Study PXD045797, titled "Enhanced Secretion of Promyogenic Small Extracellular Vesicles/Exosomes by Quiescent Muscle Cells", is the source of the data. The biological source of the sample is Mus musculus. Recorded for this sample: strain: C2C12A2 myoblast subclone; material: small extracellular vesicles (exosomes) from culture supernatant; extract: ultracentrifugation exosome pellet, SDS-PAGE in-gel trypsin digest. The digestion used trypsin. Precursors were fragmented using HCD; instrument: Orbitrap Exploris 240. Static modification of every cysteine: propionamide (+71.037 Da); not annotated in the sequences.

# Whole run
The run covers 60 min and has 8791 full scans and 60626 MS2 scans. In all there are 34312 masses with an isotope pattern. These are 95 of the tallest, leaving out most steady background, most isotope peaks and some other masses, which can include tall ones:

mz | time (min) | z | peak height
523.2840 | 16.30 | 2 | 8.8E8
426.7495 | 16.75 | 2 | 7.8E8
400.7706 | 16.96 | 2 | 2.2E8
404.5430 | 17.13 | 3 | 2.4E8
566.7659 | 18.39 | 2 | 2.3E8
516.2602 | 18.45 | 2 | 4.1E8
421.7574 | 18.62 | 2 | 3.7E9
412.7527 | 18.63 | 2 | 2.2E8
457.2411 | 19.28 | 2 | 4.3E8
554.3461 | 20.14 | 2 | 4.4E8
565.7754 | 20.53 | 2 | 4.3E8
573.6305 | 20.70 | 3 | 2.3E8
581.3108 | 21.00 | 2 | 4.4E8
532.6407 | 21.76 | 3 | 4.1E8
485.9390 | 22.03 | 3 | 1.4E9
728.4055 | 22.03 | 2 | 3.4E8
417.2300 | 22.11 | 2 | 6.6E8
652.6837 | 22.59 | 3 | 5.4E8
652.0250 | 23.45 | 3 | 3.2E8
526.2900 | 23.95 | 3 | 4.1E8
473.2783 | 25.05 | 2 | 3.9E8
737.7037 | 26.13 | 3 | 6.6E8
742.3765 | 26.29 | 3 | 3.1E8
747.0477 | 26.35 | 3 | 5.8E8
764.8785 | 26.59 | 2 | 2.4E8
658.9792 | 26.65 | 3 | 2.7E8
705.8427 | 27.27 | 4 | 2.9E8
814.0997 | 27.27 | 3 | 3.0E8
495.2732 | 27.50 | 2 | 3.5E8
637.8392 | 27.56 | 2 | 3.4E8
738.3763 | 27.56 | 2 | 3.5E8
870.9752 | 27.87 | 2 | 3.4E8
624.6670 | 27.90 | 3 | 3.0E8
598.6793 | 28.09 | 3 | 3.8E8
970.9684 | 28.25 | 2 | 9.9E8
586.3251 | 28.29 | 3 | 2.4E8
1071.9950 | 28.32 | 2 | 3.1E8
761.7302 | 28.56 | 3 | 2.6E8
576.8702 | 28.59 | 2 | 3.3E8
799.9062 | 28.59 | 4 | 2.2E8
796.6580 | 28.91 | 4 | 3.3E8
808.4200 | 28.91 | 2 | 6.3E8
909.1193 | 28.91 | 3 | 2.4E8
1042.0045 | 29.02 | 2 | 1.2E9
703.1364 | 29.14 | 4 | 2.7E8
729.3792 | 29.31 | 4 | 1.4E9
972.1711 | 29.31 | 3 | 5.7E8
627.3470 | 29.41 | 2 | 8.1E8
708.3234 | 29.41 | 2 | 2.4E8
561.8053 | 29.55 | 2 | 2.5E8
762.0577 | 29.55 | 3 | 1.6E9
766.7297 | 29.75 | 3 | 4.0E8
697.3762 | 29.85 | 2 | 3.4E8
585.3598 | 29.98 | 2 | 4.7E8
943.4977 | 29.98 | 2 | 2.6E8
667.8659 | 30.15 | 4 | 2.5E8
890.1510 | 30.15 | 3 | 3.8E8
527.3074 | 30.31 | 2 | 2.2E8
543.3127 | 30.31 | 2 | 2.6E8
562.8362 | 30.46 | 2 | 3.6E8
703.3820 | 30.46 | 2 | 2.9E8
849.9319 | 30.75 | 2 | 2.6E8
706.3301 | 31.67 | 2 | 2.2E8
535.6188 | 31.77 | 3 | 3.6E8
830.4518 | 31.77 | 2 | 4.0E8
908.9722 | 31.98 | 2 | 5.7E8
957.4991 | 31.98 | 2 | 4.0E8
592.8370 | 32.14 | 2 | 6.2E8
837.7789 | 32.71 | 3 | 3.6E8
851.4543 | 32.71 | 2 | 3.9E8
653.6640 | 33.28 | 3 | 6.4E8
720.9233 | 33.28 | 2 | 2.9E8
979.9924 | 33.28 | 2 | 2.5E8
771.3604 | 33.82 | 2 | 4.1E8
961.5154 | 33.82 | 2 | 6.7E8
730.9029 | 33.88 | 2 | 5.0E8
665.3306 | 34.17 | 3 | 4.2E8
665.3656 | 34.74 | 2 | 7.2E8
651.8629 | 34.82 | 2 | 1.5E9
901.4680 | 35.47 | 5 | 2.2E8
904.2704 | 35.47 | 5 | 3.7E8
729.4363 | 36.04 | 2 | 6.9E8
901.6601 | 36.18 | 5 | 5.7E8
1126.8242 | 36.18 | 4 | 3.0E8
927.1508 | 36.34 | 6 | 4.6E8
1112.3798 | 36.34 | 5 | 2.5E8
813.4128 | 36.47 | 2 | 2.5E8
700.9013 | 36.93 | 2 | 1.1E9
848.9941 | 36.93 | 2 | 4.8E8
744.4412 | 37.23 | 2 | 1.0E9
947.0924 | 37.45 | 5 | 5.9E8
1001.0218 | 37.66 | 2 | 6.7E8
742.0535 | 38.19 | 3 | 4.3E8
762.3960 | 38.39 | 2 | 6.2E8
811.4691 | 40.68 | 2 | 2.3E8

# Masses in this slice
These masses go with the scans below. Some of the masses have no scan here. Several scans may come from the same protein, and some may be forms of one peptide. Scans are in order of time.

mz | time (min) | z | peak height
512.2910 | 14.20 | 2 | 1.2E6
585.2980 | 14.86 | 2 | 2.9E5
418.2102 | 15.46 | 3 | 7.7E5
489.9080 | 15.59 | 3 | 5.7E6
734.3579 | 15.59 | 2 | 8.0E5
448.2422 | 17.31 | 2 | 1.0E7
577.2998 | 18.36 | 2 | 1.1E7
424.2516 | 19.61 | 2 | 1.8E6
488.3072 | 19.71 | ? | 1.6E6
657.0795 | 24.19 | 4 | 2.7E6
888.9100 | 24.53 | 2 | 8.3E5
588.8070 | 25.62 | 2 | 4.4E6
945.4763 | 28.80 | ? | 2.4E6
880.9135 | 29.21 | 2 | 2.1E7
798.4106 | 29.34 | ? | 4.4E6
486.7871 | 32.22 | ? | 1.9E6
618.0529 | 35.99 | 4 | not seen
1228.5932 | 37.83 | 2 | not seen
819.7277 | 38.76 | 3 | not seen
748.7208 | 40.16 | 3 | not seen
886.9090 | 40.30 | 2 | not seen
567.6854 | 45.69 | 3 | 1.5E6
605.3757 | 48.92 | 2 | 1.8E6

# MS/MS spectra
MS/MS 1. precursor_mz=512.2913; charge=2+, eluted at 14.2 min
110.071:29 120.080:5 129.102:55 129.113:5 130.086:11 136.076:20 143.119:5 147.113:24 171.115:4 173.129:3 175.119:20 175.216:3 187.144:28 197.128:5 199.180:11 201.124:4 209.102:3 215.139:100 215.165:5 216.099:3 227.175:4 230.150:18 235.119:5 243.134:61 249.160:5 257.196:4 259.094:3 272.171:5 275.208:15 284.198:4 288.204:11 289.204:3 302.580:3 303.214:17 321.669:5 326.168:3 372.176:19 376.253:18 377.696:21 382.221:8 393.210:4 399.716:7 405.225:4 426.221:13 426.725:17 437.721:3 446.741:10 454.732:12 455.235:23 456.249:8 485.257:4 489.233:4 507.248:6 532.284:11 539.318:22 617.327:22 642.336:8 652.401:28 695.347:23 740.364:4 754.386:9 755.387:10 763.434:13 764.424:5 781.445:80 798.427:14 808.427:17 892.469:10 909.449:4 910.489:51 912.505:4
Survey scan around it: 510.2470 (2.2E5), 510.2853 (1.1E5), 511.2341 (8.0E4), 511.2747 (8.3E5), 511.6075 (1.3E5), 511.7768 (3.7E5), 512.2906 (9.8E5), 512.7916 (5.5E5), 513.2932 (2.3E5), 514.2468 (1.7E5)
Interpretation: LEELYTKK [99%]
Identified fragments:
ion	m/z
y(1)	147.113
y(2)	275.208
y(3)	376.253
y(4)	539.318
y(5)	652.401
y(6)	781.445
y(7)	910.489
b(2)	243.134
b(3)	372.176
b(4)	485.257
y(1)-H2O	129.102
y(1)-NH3	130.086
y(2)-H2O	257.196
y(6)-H2O	763.434
y(6)-NH3	764.424
y(6)-H2O^2	382.221
y(7)-H2O	892.469
y(7)-H2O^2	446.741
a(2)	215.139
int. TK	230.150
int. EE	259.094
int. YTK	393.210
int. ELYT	507.248
imm Y	136.076

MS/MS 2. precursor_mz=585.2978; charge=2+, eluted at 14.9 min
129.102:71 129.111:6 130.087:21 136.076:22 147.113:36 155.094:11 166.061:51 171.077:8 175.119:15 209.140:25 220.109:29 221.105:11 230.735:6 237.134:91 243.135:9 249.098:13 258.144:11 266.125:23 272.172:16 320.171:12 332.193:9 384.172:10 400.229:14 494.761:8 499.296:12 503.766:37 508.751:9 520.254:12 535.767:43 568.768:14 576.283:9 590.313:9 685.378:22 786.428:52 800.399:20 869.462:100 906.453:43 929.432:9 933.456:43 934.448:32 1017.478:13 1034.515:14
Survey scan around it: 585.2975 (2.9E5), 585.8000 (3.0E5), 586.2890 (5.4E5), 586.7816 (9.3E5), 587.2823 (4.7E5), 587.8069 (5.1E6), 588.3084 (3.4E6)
Interpretation: VHM(ox)TWVQPR [99%]
Identified fragments:
ion	m/z
y(1)	175.119
y(2)	272.172
y(3)	400.229
y(4)	499.296
y(5)	685.378
y(6)	786.428
y(7)	933.456
y(8)^2	535.767
b(2)	237.134
b(3)	384.172
y(7)-CH4SO	869.462
y(8)-CH4SO^2	503.766
b(3)-CH4SO	320.171
a(2)	209.140
prec-H2O^2	576.283

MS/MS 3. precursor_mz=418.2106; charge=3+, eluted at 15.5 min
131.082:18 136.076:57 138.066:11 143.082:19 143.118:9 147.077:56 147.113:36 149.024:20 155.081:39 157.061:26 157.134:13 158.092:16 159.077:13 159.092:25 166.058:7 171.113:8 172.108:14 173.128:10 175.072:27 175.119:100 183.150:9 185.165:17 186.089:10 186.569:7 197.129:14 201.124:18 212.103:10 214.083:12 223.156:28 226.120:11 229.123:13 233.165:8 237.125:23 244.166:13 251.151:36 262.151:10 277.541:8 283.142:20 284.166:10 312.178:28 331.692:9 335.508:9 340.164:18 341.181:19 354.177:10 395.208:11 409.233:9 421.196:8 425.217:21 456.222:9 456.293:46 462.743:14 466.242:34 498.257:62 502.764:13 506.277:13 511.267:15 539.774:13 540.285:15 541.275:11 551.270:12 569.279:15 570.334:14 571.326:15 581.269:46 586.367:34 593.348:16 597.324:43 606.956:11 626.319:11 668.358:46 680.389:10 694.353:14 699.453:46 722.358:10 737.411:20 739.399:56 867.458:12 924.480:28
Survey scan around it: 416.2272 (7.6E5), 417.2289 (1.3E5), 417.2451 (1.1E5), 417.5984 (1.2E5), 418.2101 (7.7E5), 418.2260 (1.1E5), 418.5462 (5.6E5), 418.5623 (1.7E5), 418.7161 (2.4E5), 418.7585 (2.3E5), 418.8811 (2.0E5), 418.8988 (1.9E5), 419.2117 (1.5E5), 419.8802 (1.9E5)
Interpretation: SSGPGQAAVWHR [99%]
Identified fragments:
ion	m/z
y(1)	175.119
y(2)	312.178
y(3)	498.257
y(4)	597.324
y(5)	668.358
y(6)	739.399
y(7)	867.458
y(8)	924.480
y(8)^2	462.743
y(9)^2	511.267
y(9)^3	341.181
b(2)	175.072
y(1)-NH3	158.092
b(2)-H2O	157.061
b(3)-H2O	214.083
a(2)	147.077
int. GPG	212.103
int. PGQ	283.142
int. GPGQ	340.164
int. PGQA	354.177
int. PGQAA	425.217
imm W	159.092

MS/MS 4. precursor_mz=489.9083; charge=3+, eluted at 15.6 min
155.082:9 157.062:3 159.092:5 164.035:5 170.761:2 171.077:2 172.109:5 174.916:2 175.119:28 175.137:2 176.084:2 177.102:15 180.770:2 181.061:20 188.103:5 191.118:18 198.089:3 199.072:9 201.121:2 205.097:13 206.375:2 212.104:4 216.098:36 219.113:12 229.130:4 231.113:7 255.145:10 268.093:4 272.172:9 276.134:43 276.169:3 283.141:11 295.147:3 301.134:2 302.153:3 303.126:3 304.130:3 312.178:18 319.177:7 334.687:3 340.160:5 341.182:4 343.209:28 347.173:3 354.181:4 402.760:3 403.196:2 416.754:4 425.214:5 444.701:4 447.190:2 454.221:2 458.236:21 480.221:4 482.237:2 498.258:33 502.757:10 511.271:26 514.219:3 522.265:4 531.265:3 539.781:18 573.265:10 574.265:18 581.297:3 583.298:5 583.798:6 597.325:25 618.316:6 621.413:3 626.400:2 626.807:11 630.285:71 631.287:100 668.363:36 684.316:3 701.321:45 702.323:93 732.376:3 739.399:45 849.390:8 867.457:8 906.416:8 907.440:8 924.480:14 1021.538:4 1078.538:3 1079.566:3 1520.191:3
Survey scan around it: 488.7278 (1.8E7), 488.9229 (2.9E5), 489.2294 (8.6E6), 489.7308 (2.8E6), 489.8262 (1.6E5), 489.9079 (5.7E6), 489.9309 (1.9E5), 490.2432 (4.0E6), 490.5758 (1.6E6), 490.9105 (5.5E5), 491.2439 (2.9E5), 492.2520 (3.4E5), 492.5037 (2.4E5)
Against scan 3, the neutral mass is about 215.09 Da heavier. The peaks in common include that scan's y(2), y(3), y(4), y(5), y(6), y(7), y(8) and y(9)^2.
Interpretation: SQSSGPGQAAVWHR [99%]
Identified fragments:
ion	m/z
y(1)	175.119
y(2)	312.178
y(3)	498.258
y(4)	597.325
y(5)	668.363
y(5)^2	334.687
y(6)	739.399
y(7)	867.457
y(8)	924.480
y(9)	1021.538
y(9)^2	511.271
y(10)^2	539.781
y(11)^2	583.298
y(12)^2	626.807
b(2)	216.098
b(3)	303.126
y(2)-NH3	295.147
y(9)-NH3^2	502.757
y(10)-NH3^2	531.265
b(2)-H2O	198.089
b(2)-NH3	199.072
a(2)	188.103
int. GPG	212.104
int. PGQ	283.141
int. GPGQ	340.160
int. PGQAA	425.214
imm W	159.092
y(11)^2 13C	583.798

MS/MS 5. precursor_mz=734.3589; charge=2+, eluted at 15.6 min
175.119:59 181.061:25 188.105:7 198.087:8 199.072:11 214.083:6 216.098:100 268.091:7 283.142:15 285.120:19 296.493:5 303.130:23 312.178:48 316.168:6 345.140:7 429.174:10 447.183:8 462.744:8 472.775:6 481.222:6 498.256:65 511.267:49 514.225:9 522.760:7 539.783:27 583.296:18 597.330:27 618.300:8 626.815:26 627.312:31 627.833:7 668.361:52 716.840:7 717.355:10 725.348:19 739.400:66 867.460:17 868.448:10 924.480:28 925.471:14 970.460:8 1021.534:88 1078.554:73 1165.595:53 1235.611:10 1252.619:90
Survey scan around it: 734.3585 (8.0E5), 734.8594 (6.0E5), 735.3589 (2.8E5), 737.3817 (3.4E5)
The same neutral mass as scan 4, in a different charge state and at about the same time. Shared peaks include scan 4's y(6), y(7), y(8), y(9), y(9)^2, y(10)^2, y(11)^2 and y(12)^2.
Interpretation: SQSSGPGQAAVWHR [99%]
Identified fragments:
ion	m/z
y(1)	175.119
y(2)	312.178
y(3)	498.256
y(4)	597.330
y(5)	668.361
y(6)	739.400
y(7)	867.460
y(8)	924.480
y(8)^2	462.744
y(9)	1021.534
y(9)^2	511.267
y(10)	1078.554
y(10)^2	539.783
y(11)	1165.595
y(11)^2	583.296
y(12)	1252.619
y(12)^2	626.815
b(2)	216.098
b(3)	303.130
b(5)	447.183
b(11)	970.460
y(12)-NH3^2	618.300
b(2)-H2O	198.087
b(2)-NH3	199.072
b(3)-H2O	285.120
b(5)-H2O	429.174
a(2)	188.105
prec-H2O^2	725.348
int. PGQ	283.142
y(12)^2 13C	627.312

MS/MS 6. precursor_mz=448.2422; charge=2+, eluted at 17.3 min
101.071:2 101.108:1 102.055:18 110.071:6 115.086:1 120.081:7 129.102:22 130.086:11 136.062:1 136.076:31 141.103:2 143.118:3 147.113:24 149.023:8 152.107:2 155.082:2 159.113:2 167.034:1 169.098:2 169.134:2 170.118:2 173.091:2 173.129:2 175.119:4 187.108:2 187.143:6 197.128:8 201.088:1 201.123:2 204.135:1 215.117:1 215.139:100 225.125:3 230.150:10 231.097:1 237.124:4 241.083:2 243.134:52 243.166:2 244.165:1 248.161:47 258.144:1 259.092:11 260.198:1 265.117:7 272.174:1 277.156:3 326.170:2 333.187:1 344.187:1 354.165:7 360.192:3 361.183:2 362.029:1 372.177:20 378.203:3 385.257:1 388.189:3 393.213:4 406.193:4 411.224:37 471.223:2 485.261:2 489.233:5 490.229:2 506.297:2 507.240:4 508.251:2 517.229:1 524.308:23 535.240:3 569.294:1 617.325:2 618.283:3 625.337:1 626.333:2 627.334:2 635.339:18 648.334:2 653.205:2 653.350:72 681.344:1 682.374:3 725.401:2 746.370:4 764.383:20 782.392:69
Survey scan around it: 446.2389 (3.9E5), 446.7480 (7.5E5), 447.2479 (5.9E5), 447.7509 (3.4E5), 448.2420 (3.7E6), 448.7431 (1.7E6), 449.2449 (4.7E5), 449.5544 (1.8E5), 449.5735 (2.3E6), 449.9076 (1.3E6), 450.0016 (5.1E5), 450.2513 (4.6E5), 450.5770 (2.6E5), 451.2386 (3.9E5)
Compared with scan 1, this peptide measures about 128.10 Da lighter. Recurring here: scan 1's b(2), b(3), b(4) and y(1). Moved by the same mass: that scan's y(3) to 248.161 (y(2) here), y(4) to 411.224 (y(3) here), y(5) to 524.308 (y(4) here), y(6) to 653.350 (y(5) here), y(7) to 782.392 (y(6) here).
Interpretation: LEELYTK [99%]
Identified fragments:
ion	m/z
y(1)	147.113
y(2)	248.161
y(3)	411.224
y(4)	524.308
y(5)	653.350
y(6)	782.392
b(2)	243.134
b(3)	372.177
b(4)	485.261
y(1)-H2O	129.102
y(1)-NH3	130.086
y(2)-H2O	230.150
y(3)-H2O	393.213
y(4)-H2O	506.297
y(5)-H2O	635.339
y(6)-H2O	764.383
b(2)-H2O	225.125
b(3)-H2O	354.165
a(2)	215.139
int. EE-CO	231.097
int. YT-CO	237.124
int. EE-H2O	241.083
int. EE	259.092
int. YT	265.117
int. LY	277.156
int. LYT-H2O	360.192
int. LYT	378.203
int. EELY	535.240
imm K	101.108
imm E	102.055
imm Y	136.076

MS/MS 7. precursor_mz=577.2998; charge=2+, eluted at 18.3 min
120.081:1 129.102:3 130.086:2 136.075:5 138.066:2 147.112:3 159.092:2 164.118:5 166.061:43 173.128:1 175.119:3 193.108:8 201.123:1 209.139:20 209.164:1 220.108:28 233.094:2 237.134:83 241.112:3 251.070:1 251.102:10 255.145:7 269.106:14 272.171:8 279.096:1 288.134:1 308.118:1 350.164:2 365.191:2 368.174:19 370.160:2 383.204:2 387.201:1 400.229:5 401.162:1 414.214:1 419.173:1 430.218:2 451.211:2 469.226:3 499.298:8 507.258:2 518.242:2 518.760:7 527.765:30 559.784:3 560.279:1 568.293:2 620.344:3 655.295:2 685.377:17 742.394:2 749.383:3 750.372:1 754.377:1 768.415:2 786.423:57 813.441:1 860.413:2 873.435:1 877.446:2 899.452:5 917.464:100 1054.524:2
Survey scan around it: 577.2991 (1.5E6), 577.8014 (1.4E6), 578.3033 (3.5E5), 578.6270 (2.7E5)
Against scan 2, the neutral mass is about 16.00 Da lighter. Shared peaks include scan 2's b(2), y(1), y(2), y(3), y(4), y(5) and y(6). Shifted by that mass, divided by the ion's charge: that scan's b(3) to 368.174, y(7) to 917.464, y(8)^2 to 527.765.
Interpretation: VHMTWVQPR [99%]
Identified fragments:
ion	m/z
y(1)	175.119
y(2)	272.171
y(3)	400.229
y(4)	499.298
y(5)	685.377
y(6)	786.423
y(7)	917.464
y(8)	1054.524
y(8)^2	527.765
b(2)	237.134
b(3)	368.174
b(4)	469.226
b(5)	655.295
y(2)-NH3	255.145
y(3)-NH3	383.204
y(6)-H2O	768.415
y(7)-H2O	899.452
y(8)-H2O^2	518.760
b(3)-H2O	350.164
b(4)-H2O	451.211
a(2)	209.139
prec-H2O^2	568.293
int. MT	233.094
int. HM-CO	241.112
int. HM	269.106
int. TW	288.134
int. TWV	387.201
int. MTW-H2O	401.162
int. WVQ	414.214
int. MTW	419.173
int. MTWV	518.242
imm W	159.092
Probable co-eluting peptide: DYQELM(ox)NVK (2+, m/z 578.27): y(1) 147.112, b(2) 279.096, y(4) 507.258, y(5) 620.344, y(6) 749.383, y(7) 877.446

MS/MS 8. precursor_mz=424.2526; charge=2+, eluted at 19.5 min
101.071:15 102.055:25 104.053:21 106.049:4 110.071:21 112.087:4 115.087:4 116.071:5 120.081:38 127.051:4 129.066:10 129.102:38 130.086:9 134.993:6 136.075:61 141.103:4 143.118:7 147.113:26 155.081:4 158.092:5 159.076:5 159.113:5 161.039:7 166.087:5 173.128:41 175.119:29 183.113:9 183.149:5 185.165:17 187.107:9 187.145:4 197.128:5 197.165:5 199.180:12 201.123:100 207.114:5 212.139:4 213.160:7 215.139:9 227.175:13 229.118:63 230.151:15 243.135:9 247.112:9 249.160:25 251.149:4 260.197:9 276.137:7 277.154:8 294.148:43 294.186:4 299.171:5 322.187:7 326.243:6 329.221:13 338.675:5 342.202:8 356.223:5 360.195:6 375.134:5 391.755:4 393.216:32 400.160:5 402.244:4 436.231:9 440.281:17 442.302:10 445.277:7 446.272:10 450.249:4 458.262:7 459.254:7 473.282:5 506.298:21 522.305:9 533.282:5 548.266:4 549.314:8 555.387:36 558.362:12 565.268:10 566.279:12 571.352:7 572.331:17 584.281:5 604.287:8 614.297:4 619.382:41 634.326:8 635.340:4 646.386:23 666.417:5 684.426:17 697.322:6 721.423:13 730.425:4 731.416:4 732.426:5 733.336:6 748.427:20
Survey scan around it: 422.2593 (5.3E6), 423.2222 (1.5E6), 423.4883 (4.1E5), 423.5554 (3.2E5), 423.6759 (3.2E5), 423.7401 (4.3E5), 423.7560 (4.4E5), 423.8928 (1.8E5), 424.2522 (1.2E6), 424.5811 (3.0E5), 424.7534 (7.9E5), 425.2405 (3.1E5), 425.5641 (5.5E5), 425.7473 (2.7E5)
Interpretation: VELLVM(ox)K [99%]
Identified fragments:
ion	m/z
y(1)	147.113
y(2)	294.148
y(3)	393.216
y(4)	506.298
y(5)	619.382
y(6)	748.427
b(2)	229.118
b(3)	342.202
y(1)-H2O	129.102
y(1)-NH3	130.086
y(2)-CH4SO	230.151
y(2)-H2O	276.137
y(4)-CH4SO	442.302
y(5)-CH4SO	555.387
y(6)-CH4SO	684.426
a(2)	201.123
int. LLV	326.243
int. LVM(ox)	360.195
int. LLVM(ox)	473.282
imm E	102.055
imm M	104.053

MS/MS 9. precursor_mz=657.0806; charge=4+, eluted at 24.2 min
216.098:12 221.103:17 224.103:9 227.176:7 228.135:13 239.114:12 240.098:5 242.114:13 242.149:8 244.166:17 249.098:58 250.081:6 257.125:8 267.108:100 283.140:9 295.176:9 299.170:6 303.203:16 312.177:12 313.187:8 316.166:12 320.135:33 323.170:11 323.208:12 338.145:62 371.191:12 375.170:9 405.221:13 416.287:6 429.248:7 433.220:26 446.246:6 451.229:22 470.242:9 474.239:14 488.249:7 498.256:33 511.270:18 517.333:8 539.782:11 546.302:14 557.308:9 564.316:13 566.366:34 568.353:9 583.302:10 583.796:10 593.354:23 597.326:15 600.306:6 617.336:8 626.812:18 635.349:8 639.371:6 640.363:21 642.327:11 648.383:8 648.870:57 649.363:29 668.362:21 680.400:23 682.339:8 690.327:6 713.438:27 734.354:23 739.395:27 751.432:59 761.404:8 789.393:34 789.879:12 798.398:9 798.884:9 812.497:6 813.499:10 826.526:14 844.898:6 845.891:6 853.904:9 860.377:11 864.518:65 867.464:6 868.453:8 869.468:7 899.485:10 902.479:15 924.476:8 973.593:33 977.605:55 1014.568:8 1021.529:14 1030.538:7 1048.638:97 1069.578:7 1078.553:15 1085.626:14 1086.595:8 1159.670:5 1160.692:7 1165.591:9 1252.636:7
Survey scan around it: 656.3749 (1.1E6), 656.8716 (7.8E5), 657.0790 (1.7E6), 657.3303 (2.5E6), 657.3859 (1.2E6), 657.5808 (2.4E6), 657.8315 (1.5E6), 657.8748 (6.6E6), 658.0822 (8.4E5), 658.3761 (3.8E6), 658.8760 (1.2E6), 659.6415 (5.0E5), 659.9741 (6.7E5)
Relative to scan 5, the neutral mass is about 1157.59 Da heavier. Shared peaks include scan 5's y(9), y(9)^2, y(10), y(10)^2, y(11), y(11)^2, y(12) and y(12)^2.
Interpretation: MKDVPAFLQQSQSSGPGQAAVWHR [99%]
Identified fragments:
ion	m/z
y(2)	312.177
y(3)	498.256
y(4)	597.326
y(4)^2	299.170
y(5)	668.362
y(6)	739.395
y(7)	867.464
y(8)	924.476
y(9)	1021.529
y(9)^2	511.270
y(10)	1078.553
y(10)^2	539.782
y(11)	1165.591
y(11)^2	583.302
y(12)	1252.636
y(12)^2	626.812
y(14)^2	734.354
y(15)^2	798.398
b(3)	375.170
b(4)	474.239
b(6)	642.327
b(7)	789.393
b(8)	902.479
b(9)	1030.538
y(13)-NH3^2	682.339
y(15)-NH3^2	789.879
y(16)-NH3^2	853.904
a(4)	446.246
a(7)	761.404
int. SGP-H2O	224.103
int. SGP	242.114
int. AAV	242.149
int. GQA	257.125
int. PGQ	283.140
int. PAF	316.166
int. PAFL	429.248
int. PAFLQ	557.308
Probable co-eluting peptide: EHALLAYTLGVK (2+, m/z 657.88): b(2) 267.108, y(3) 303.203, b(3) 338.145, y(4) 416.287, b(4) 451.229, y(5) 517.333, b(5) 564.316, b(6) 635.349, y(6) 680.400, y(7) 751.432, y(8) 864.518, y(9) 977.605, y(10) 1048.638

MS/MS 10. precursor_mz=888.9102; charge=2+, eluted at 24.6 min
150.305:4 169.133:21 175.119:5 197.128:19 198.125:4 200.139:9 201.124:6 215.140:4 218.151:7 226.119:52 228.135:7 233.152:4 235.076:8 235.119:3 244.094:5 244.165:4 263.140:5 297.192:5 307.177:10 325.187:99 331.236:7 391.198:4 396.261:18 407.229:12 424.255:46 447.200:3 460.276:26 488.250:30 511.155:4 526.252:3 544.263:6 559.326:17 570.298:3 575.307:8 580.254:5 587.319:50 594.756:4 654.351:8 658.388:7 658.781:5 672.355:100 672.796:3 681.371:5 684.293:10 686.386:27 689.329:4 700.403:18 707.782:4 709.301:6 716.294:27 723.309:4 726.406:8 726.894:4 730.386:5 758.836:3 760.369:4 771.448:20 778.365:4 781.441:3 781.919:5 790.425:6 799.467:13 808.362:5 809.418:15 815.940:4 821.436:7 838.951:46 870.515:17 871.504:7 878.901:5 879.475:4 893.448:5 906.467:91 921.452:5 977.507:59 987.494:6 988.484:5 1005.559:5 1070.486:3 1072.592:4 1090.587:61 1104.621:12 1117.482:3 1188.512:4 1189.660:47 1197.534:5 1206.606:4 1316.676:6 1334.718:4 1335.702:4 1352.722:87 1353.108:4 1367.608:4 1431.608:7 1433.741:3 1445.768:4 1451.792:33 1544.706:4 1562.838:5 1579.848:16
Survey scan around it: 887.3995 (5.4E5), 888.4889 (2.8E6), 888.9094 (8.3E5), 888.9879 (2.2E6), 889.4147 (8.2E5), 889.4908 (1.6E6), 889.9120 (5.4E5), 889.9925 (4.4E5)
Interpretation: SM(ox)EM(ox)LVEHQAQDILT [90%]
Identified fragments:
ion	m/z
y(2)	233.152
b(2)	235.076
b(4)	511.155
b(6)	723.309
b(9)	1117.482
b(10)	1188.512
b(10)^2	594.756
b(11)^2	658.781
b(12)	1431.608
b(12)^2	716.294
b(13)	1544.706
y(2)-H2O	215.140
b(12)-NH3^2	707.782

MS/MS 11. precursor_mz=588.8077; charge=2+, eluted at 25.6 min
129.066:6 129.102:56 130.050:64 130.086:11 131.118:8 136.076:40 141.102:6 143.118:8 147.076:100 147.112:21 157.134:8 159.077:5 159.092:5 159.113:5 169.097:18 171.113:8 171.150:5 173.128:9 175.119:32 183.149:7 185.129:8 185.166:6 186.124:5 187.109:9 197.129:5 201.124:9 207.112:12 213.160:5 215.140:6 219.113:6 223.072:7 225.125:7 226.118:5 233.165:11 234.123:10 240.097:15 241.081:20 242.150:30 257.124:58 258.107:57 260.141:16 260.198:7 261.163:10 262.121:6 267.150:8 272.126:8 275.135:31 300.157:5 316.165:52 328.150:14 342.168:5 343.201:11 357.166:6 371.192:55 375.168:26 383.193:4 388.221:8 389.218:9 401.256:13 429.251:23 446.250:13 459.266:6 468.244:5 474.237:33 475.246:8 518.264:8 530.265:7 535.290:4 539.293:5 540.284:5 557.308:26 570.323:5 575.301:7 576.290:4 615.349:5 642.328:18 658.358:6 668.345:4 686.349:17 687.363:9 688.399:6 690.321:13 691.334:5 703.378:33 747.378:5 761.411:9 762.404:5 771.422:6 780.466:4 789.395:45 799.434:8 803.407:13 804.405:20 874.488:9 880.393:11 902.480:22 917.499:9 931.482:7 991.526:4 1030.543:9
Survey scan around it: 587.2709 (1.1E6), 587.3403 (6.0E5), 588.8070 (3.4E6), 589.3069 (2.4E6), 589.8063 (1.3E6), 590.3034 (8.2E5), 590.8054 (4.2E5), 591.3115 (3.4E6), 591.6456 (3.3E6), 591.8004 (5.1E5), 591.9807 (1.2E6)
Relative to scan 9, this peptide measures about 1448.69 Da lighter. The peaks in common include scan 9's b(3), b(4), b(6), b(7), b(8) and b(9).
Interpretation: MKDVPAFLQQ [99%]
Identified fragments:
ion	m/z
y(1)	147.076
y(2)	275.135
y(3)	388.221
y(4)	535.290
y(6)	703.378
b(2)	260.141
b(3)	375.168
b(4)	474.237
b(6)	642.328
b(7)	789.395
b(8)	902.480
b(9)	1030.543
y(1)-H2O	129.066
y(1)-NH3	130.050
y(2)-H2O	257.124
y(2)-NH3	258.107
y(3)-NH3	371.192
y(4)-NH3	518.264
y(6)-NH3	686.349
a(8)	874.488
int. PAF	316.165
int. DVPA	383.193
int. FLQ	389.218
int. PAFL	429.251
int. PAFLQ	557.308

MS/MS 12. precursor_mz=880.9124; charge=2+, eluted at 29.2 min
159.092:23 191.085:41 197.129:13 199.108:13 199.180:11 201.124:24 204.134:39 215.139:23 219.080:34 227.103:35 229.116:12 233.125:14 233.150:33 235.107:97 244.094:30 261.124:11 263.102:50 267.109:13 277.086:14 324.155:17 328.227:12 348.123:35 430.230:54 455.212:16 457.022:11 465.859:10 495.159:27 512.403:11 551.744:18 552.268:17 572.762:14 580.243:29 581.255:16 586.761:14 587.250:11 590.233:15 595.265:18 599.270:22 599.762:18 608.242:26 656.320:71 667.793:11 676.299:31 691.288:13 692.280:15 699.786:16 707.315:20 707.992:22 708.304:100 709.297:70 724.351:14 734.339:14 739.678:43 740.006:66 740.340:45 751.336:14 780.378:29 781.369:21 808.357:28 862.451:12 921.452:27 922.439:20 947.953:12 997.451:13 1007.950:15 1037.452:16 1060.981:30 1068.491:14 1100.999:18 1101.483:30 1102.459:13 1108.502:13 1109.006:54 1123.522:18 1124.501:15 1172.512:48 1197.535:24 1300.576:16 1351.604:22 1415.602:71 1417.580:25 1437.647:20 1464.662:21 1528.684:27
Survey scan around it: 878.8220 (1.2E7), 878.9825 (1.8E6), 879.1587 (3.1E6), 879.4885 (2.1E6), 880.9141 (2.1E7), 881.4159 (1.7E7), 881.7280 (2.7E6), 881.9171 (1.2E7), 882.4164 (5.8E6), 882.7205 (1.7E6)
Compared with scan 10, this peptide measures about 16.00 Da lighter. The peaks in common include scan 10's y(2). Shifted by that mass: scan 10's b(2) to 219.080, b(4) to 495.159, b(6) to 707.315, b(9) to 1101.483, b(10) to 1172.512.
Interpretation: SMEM(ox)LVEHQAQDILT [99%]
Identified fragments:
ion	m/z
y(2)	233.150
b(2)	219.080
b(3)	348.123
b(4)	495.159
b(5)	608.242
b(6)	707.315
b(9)	1101.483
b(10)	1172.512
b(10)^2	586.761
b(11)	1300.576
b(12)	1415.602
b(12)^2	708.304
b(13)	1528.684
y(2)-H2O	215.139
y(3)-H2O	328.227
b(5)-H2O	590.233
b(12)-CH4SO	1351.604
b(12)-NH3^2	699.786
a(2)	191.085

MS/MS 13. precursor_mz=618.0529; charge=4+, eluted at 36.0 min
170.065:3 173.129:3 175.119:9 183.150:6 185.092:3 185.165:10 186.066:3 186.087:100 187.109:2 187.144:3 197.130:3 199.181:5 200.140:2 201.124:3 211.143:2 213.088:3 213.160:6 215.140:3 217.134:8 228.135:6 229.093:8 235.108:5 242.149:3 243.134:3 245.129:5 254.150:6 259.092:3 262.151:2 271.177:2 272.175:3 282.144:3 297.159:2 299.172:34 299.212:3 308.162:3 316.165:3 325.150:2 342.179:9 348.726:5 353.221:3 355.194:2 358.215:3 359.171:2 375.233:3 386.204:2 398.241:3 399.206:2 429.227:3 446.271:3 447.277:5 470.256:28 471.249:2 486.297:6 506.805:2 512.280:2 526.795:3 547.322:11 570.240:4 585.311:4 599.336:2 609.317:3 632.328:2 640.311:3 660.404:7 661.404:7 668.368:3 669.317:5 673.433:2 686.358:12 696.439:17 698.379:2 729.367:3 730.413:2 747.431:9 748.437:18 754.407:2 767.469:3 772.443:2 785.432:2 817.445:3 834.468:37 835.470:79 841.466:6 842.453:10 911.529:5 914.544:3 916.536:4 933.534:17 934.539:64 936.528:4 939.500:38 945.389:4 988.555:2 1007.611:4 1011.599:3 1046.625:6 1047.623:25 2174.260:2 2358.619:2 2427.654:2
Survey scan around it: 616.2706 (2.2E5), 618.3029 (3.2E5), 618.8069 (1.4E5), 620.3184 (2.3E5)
Interpretation: ETIEDVEEMLNNLPGVTSVHSR [90%]
Identified fragments:
ion	m/z
y(1)	175.119
y(2)	262.151
y(3)	399.206
y(5)	585.311
y(6)	686.358
y(7)	785.432
y(8)	842.453
y(9)	939.500
y(9)^2	470.256
y(10)^2	526.795
y(12)-NH3^2	632.328
b(2)-H2O	213.088
b(5)-H2O	570.240
b(6)-H2O	669.317

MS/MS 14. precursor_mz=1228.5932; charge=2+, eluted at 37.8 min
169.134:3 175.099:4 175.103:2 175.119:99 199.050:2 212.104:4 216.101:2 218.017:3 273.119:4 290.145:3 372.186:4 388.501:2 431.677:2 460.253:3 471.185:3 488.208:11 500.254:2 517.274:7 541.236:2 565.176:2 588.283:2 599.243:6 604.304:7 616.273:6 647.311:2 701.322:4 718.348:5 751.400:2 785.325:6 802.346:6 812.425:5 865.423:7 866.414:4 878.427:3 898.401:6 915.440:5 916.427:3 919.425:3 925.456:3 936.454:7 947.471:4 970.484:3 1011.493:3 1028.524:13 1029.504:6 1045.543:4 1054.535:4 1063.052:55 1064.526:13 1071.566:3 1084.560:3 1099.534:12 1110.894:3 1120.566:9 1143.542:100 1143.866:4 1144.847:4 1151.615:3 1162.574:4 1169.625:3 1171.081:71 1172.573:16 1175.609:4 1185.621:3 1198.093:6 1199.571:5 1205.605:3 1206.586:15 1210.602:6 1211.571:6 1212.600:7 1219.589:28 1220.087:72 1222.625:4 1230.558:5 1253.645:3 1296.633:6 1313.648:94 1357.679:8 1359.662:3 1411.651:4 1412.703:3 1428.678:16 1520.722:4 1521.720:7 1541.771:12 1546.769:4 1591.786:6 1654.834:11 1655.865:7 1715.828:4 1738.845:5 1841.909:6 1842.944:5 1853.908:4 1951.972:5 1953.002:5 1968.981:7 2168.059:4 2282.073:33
Interpretation: DTDRQWLIDTLYAFNSGAVDR [99%]
Identified fragments:
ion	m/z
y(1)	175.119
y(2)	290.145
y(4)	460.253
y(5)	517.274
y(6)	604.304
y(7)	718.348
y(8)	865.423
y(9)	936.454
y(11)	1212.600
y(12)	1313.648
y(13)	1428.678
y(14)	1541.771
y(15)	1654.834
y(17)	1968.981
y(18)^2	1063.052
y(19)^2	1120.566
y(20)^2	1171.081
b(4)	488.208
b(5)	616.273
b(6)	802.346
b(7)	915.440
b(8)	1028.524
b(9)	1143.542
b(11)	1357.679
b(12)	1520.722
b(13)	1591.786
b(14)	1738.845
b(20)	2282.073
y(2)-NH3	273.119
y(3)-NH3	372.186
y(5)-NH3	500.254
y(7)-NH3	701.322
y(9)-NH3	919.425
y(12)-NH3	1296.633
y(13)-NH3	1411.651
y(17)-NH3	1951.972
y(18)-NH3^2	1054.535
y(20)-NH3^2	1162.574
b(4)-NH3	471.185
b(5)-NH3	599.243
b(6)-NH3	785.325
b(7)-NH3	898.401
b(8)-NH3	1011.493
prec-H2O^2	1219.589
prec-NH3^2	1220.087
b(12) 13C	1521.720

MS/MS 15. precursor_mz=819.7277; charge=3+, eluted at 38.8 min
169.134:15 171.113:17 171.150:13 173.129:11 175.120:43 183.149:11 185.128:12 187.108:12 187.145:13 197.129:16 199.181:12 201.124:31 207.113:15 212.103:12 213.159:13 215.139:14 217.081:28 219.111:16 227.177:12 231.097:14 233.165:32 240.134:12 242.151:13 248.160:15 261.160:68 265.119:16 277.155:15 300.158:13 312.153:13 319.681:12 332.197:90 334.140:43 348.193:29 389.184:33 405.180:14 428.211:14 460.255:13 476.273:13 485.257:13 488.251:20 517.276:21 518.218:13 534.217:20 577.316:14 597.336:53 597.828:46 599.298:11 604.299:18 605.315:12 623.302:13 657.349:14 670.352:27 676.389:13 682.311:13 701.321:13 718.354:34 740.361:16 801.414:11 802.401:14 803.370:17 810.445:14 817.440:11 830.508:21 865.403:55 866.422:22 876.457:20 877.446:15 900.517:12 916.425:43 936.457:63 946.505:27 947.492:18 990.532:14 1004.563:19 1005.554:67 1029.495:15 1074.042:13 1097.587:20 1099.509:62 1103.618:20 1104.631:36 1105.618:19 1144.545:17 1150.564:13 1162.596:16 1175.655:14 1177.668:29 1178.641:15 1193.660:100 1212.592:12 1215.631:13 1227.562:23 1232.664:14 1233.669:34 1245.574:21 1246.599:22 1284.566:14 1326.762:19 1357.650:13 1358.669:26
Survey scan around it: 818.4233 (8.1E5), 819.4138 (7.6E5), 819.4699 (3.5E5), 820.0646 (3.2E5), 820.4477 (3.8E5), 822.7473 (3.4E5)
Compared with scan 14, this peptide measures about 0.99 Da heavier. The peaks in common include scan 14's y(1), y(4), y(5), y(6), y(7), y(8), y(9) and y(11). Moved by the same mass: that scan's b(7) to 916.425, b(8) to 1029.495, b(9) to 1144.545, b(11) to 1358.669.
Interpretation: DTDRQ(deam)WLIDTLYAFNSGAVDR [95%]
Identified fragments:
ion	m/z
y(1)	175.120
y(4)	460.255
y(5)	517.276
y(6)	604.299
y(7)	718.354
y(8)	865.403
y(9)	936.457
y(10)	1099.509
y(11)	1212.592
b(2)	217.081
b(7)	916.425
b(8)	1029.495
b(9)	1144.545
b(10)	1245.574
b(10)^2	623.302
b(11)	1358.669
y(7)-NH3	701.321
b(10)-H2O	1227.562
int. LYA	348.193

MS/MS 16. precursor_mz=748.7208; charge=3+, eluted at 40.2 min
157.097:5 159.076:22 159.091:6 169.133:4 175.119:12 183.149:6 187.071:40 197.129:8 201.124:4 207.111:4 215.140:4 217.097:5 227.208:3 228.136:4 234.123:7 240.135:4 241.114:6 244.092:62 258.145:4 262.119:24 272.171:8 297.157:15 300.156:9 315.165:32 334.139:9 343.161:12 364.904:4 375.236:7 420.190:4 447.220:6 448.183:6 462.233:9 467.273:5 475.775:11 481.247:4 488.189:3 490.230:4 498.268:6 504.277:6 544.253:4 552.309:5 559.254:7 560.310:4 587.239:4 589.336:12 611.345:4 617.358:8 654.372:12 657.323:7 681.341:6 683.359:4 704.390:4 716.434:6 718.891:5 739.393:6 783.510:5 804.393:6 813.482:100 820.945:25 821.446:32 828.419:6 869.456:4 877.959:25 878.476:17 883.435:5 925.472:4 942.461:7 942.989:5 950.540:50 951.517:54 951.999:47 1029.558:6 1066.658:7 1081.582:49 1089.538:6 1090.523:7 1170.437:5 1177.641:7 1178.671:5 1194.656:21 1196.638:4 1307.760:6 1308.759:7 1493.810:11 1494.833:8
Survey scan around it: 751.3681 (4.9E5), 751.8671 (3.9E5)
Interpretation: GEGVFNFGELLMHPVLESLR [99%]
Identified fragments:
ion	m/z
y(1)	175.119
y(3)	375.236
y(4)	504.277
y(5)	617.358
y(6)	716.434
y(7)	813.482
y(8)	950.540
y(8)^2	475.775
y(9)	1081.582
y(10)	1194.656
y(11)	1307.760
y(11)^2	654.372
y(12)^2	718.891
y(13)	1493.810
y(14)^2	820.945
y(15)^2	877.959
y(18)^2	1029.558
b(2)	187.071
b(3)	244.092
b(4)	343.161
b(5)	490.230
y(10)-NH3	1177.641
y(15)-NH3^2	869.456
y(16)-NH3^2	942.989
b(6)-NH3	587.239
a(2)	159.076
a(4)	315.165
a(5)	462.233
int. GV	157.097
int. PV-CO	169.133
int. PV	197.129
int. SL	201.124
int. FN-CO	234.123
int. FN	262.119
int. GEL	300.156
int. FGE	334.139
int. FGEL	447.220
int. NFGE	448.183
y(14)^2 13C	821.446
y(11) 13C	1308.759

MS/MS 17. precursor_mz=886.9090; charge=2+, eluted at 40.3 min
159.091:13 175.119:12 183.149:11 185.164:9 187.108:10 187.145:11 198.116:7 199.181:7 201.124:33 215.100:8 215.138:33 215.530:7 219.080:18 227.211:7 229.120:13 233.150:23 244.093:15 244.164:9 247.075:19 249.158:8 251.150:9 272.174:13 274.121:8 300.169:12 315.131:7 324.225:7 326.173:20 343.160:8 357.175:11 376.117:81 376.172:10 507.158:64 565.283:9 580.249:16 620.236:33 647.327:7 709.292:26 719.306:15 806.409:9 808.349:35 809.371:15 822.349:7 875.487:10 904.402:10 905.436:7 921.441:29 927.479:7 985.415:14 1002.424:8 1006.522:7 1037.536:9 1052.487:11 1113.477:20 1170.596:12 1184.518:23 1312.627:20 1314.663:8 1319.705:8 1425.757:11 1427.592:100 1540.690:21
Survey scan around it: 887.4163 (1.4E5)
Relative to scan 10, the neutral mass is about 4.00 Da lighter. The peaks in common include that scan's y(2). Shifted by that mass: scan 10's b(4) to 507.158, b(6) to 719.306, b(9) to 1113.477, b(10) to 1184.518, b(12) to 1427.592.
Interpretation: (fo)-SMEMLVEHQAQDILT [90%]
Identified fragments:
ion	m/z
y(2)	233.150
b(2)	247.075
b(3)	376.117
b(4)	507.158
b(5)	620.236
b(6)	719.306
b(8)	985.415
b(9)	1113.477
b(10)	1184.518
b(12)	1427.592
b(13)	1540.690
y(2)-H2O	215.138
a(2)	219.080
int. VE-CO	201.124
int. VE	229.120
int. QD	244.093
int. AQD	315.131
int. QDI	357.175

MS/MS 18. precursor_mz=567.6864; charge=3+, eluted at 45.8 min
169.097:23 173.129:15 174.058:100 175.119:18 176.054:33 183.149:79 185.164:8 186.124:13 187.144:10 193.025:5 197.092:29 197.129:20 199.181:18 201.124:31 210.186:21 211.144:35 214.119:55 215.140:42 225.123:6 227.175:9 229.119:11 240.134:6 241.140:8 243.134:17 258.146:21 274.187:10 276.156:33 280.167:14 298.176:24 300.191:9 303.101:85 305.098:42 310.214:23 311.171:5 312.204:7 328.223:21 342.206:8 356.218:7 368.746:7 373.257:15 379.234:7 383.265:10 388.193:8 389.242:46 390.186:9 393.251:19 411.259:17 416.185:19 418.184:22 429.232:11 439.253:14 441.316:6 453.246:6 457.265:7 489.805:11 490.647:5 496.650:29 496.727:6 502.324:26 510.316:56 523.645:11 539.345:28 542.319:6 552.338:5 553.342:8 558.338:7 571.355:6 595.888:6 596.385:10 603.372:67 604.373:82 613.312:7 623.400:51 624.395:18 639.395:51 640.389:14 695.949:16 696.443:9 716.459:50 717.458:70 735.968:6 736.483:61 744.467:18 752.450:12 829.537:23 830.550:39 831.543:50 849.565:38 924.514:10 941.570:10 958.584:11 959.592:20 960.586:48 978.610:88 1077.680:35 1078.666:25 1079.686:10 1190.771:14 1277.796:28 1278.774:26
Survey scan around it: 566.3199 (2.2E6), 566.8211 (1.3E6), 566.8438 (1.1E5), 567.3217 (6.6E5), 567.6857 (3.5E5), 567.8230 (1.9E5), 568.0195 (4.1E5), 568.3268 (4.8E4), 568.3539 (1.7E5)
Interpretation: VNPLSLVEIILHVVR [99%]
Identified fragments:
ion	m/z
y(1)	175.119
y(2)	274.187
y(3)	373.257
y(4)	510.316
y(5)	623.400
y(5)^2	312.204
y(6)	736.483
y(6)^2	368.746
y(7)	849.565
y(8)	978.610
y(8)^2	489.805
y(9)	1077.680
y(9)^2	539.345
y(10)	1190.771
y(10)^2	595.888
y(11)	1277.796
y(11)^2	639.395
y(12)^2	695.949
y(13)^2	744.467
y(13)^3	496.650
b(2)	214.119
b(3)	311.171
b(10)	1078.666
y(8)-H2O	960.586
y(13)-NH3^2	735.968
b(2)-NH3	197.092
a(2)	186.124
int. PLS-H2O	280.167
int. PLS	298.176
int. SLV	300.191
int. LVE	342.206
int. EII	356.218
int. PLSL	411.259
int. SLVE	429.232

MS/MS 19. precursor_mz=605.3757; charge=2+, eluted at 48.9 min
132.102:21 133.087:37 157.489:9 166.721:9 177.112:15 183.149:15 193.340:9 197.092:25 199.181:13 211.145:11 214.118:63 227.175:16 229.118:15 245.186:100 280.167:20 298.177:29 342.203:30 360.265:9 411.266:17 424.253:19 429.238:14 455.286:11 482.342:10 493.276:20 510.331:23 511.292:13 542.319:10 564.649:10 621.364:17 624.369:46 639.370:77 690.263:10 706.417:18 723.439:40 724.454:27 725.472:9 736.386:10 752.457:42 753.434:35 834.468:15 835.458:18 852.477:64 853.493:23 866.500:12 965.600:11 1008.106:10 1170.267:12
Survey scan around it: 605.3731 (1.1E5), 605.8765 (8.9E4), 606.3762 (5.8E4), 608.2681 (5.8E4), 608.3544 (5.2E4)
Compared with scan 18, the neutral mass is about 491.30 Da lighter. The peaks in common include scan 18's b(2). Shifted by that mass: that scan's y(5) to 132.102 (y(1) here), y(6) to 245.186 (y(2) here).
Interpretation: VNPLSLVEIIL [99%]
Identified fragments:
ion	m/z
y(1)	132.102
y(2)	245.186
b(2)	214.118
b(4)	424.253
b(5)	511.292
b(6)	624.369
b(7)	723.439
b(8)	852.477
y(2)-H2O	227.175
b(2)-NH3	197.092
b(5)-H2O	493.276
b(7)-NH3	706.417
b(8)-H2O	834.468
b(8)-NH3	835.458
int. PL-CO	183.149
int. PL	211.145
int. VE	229.118
int. PLS-H2O	280.167
int. PLS	298.177
int. LVE	342.203
int. LVEI	455.286
int. PLSLV	510.331
int. PLSLVE	639.370

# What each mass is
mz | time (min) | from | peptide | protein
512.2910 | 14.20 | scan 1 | LEELYTKK | Psmd13
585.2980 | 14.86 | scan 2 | VHM(ox)TWVQPR | Psmd13
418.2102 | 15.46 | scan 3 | SSGPGQAAVWHR | Psmd13
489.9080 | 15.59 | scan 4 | SQSSGPGQAAVWHR | Psmd13
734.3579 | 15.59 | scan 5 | SQSSGPGQAAVWHR | Psmd13
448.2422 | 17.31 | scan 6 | LEELYTK | Psmd13
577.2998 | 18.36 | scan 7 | VHMTWVQPR | Psmd13
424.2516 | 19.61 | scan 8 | VELLVM(ox)K | Psmd13
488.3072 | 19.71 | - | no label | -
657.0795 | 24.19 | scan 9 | MKDVPAFLQQSQSSGPGQAAVWHR | Psmd13
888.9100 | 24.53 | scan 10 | SM(ox)EM(ox)LVEHQAQDILT | Psmd13
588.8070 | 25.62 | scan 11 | MKDVPAFLQQ | Psmd13
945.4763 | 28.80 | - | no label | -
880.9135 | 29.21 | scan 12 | SMEM(ox)LVEHQAQDILT | Psmd13
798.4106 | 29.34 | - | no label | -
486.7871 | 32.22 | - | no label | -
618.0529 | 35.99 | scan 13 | ETIEDVEEMLNNLPGVTSVHSR | Psmd13
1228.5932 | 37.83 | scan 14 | DTDRQWLIDTLYAFNSGAVDR | Psmd13
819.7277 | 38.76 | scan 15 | DTDRQ(deam)WLIDTLYAFNSGAVDR | Psmd13
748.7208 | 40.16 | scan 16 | GEGVFNFGELLMHPVLESLR | Psmd13
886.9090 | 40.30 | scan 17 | (fo)-SMEMLVEHQAQDILT | Psmd13
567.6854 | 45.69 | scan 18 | VNPLSLVEIILHVVR | Psmd13
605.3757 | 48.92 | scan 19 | VNPLSLVEIIL | Psmd13

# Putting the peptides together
- Scans 1, 2, 3, 4, 5, 6, 7, 8, 9, 10, 11, 12, 13, 14, 15, 16, 17, 18 and 19: 14 peptides of 26S proteasome non-ATPase regulatory subunit 13 (Psmd13, Q9WVJ2). These scans cover residues 1-32, 71-85, 133-154, 207-247, 307-313, 331-339 and 362-376 of its 376 residues.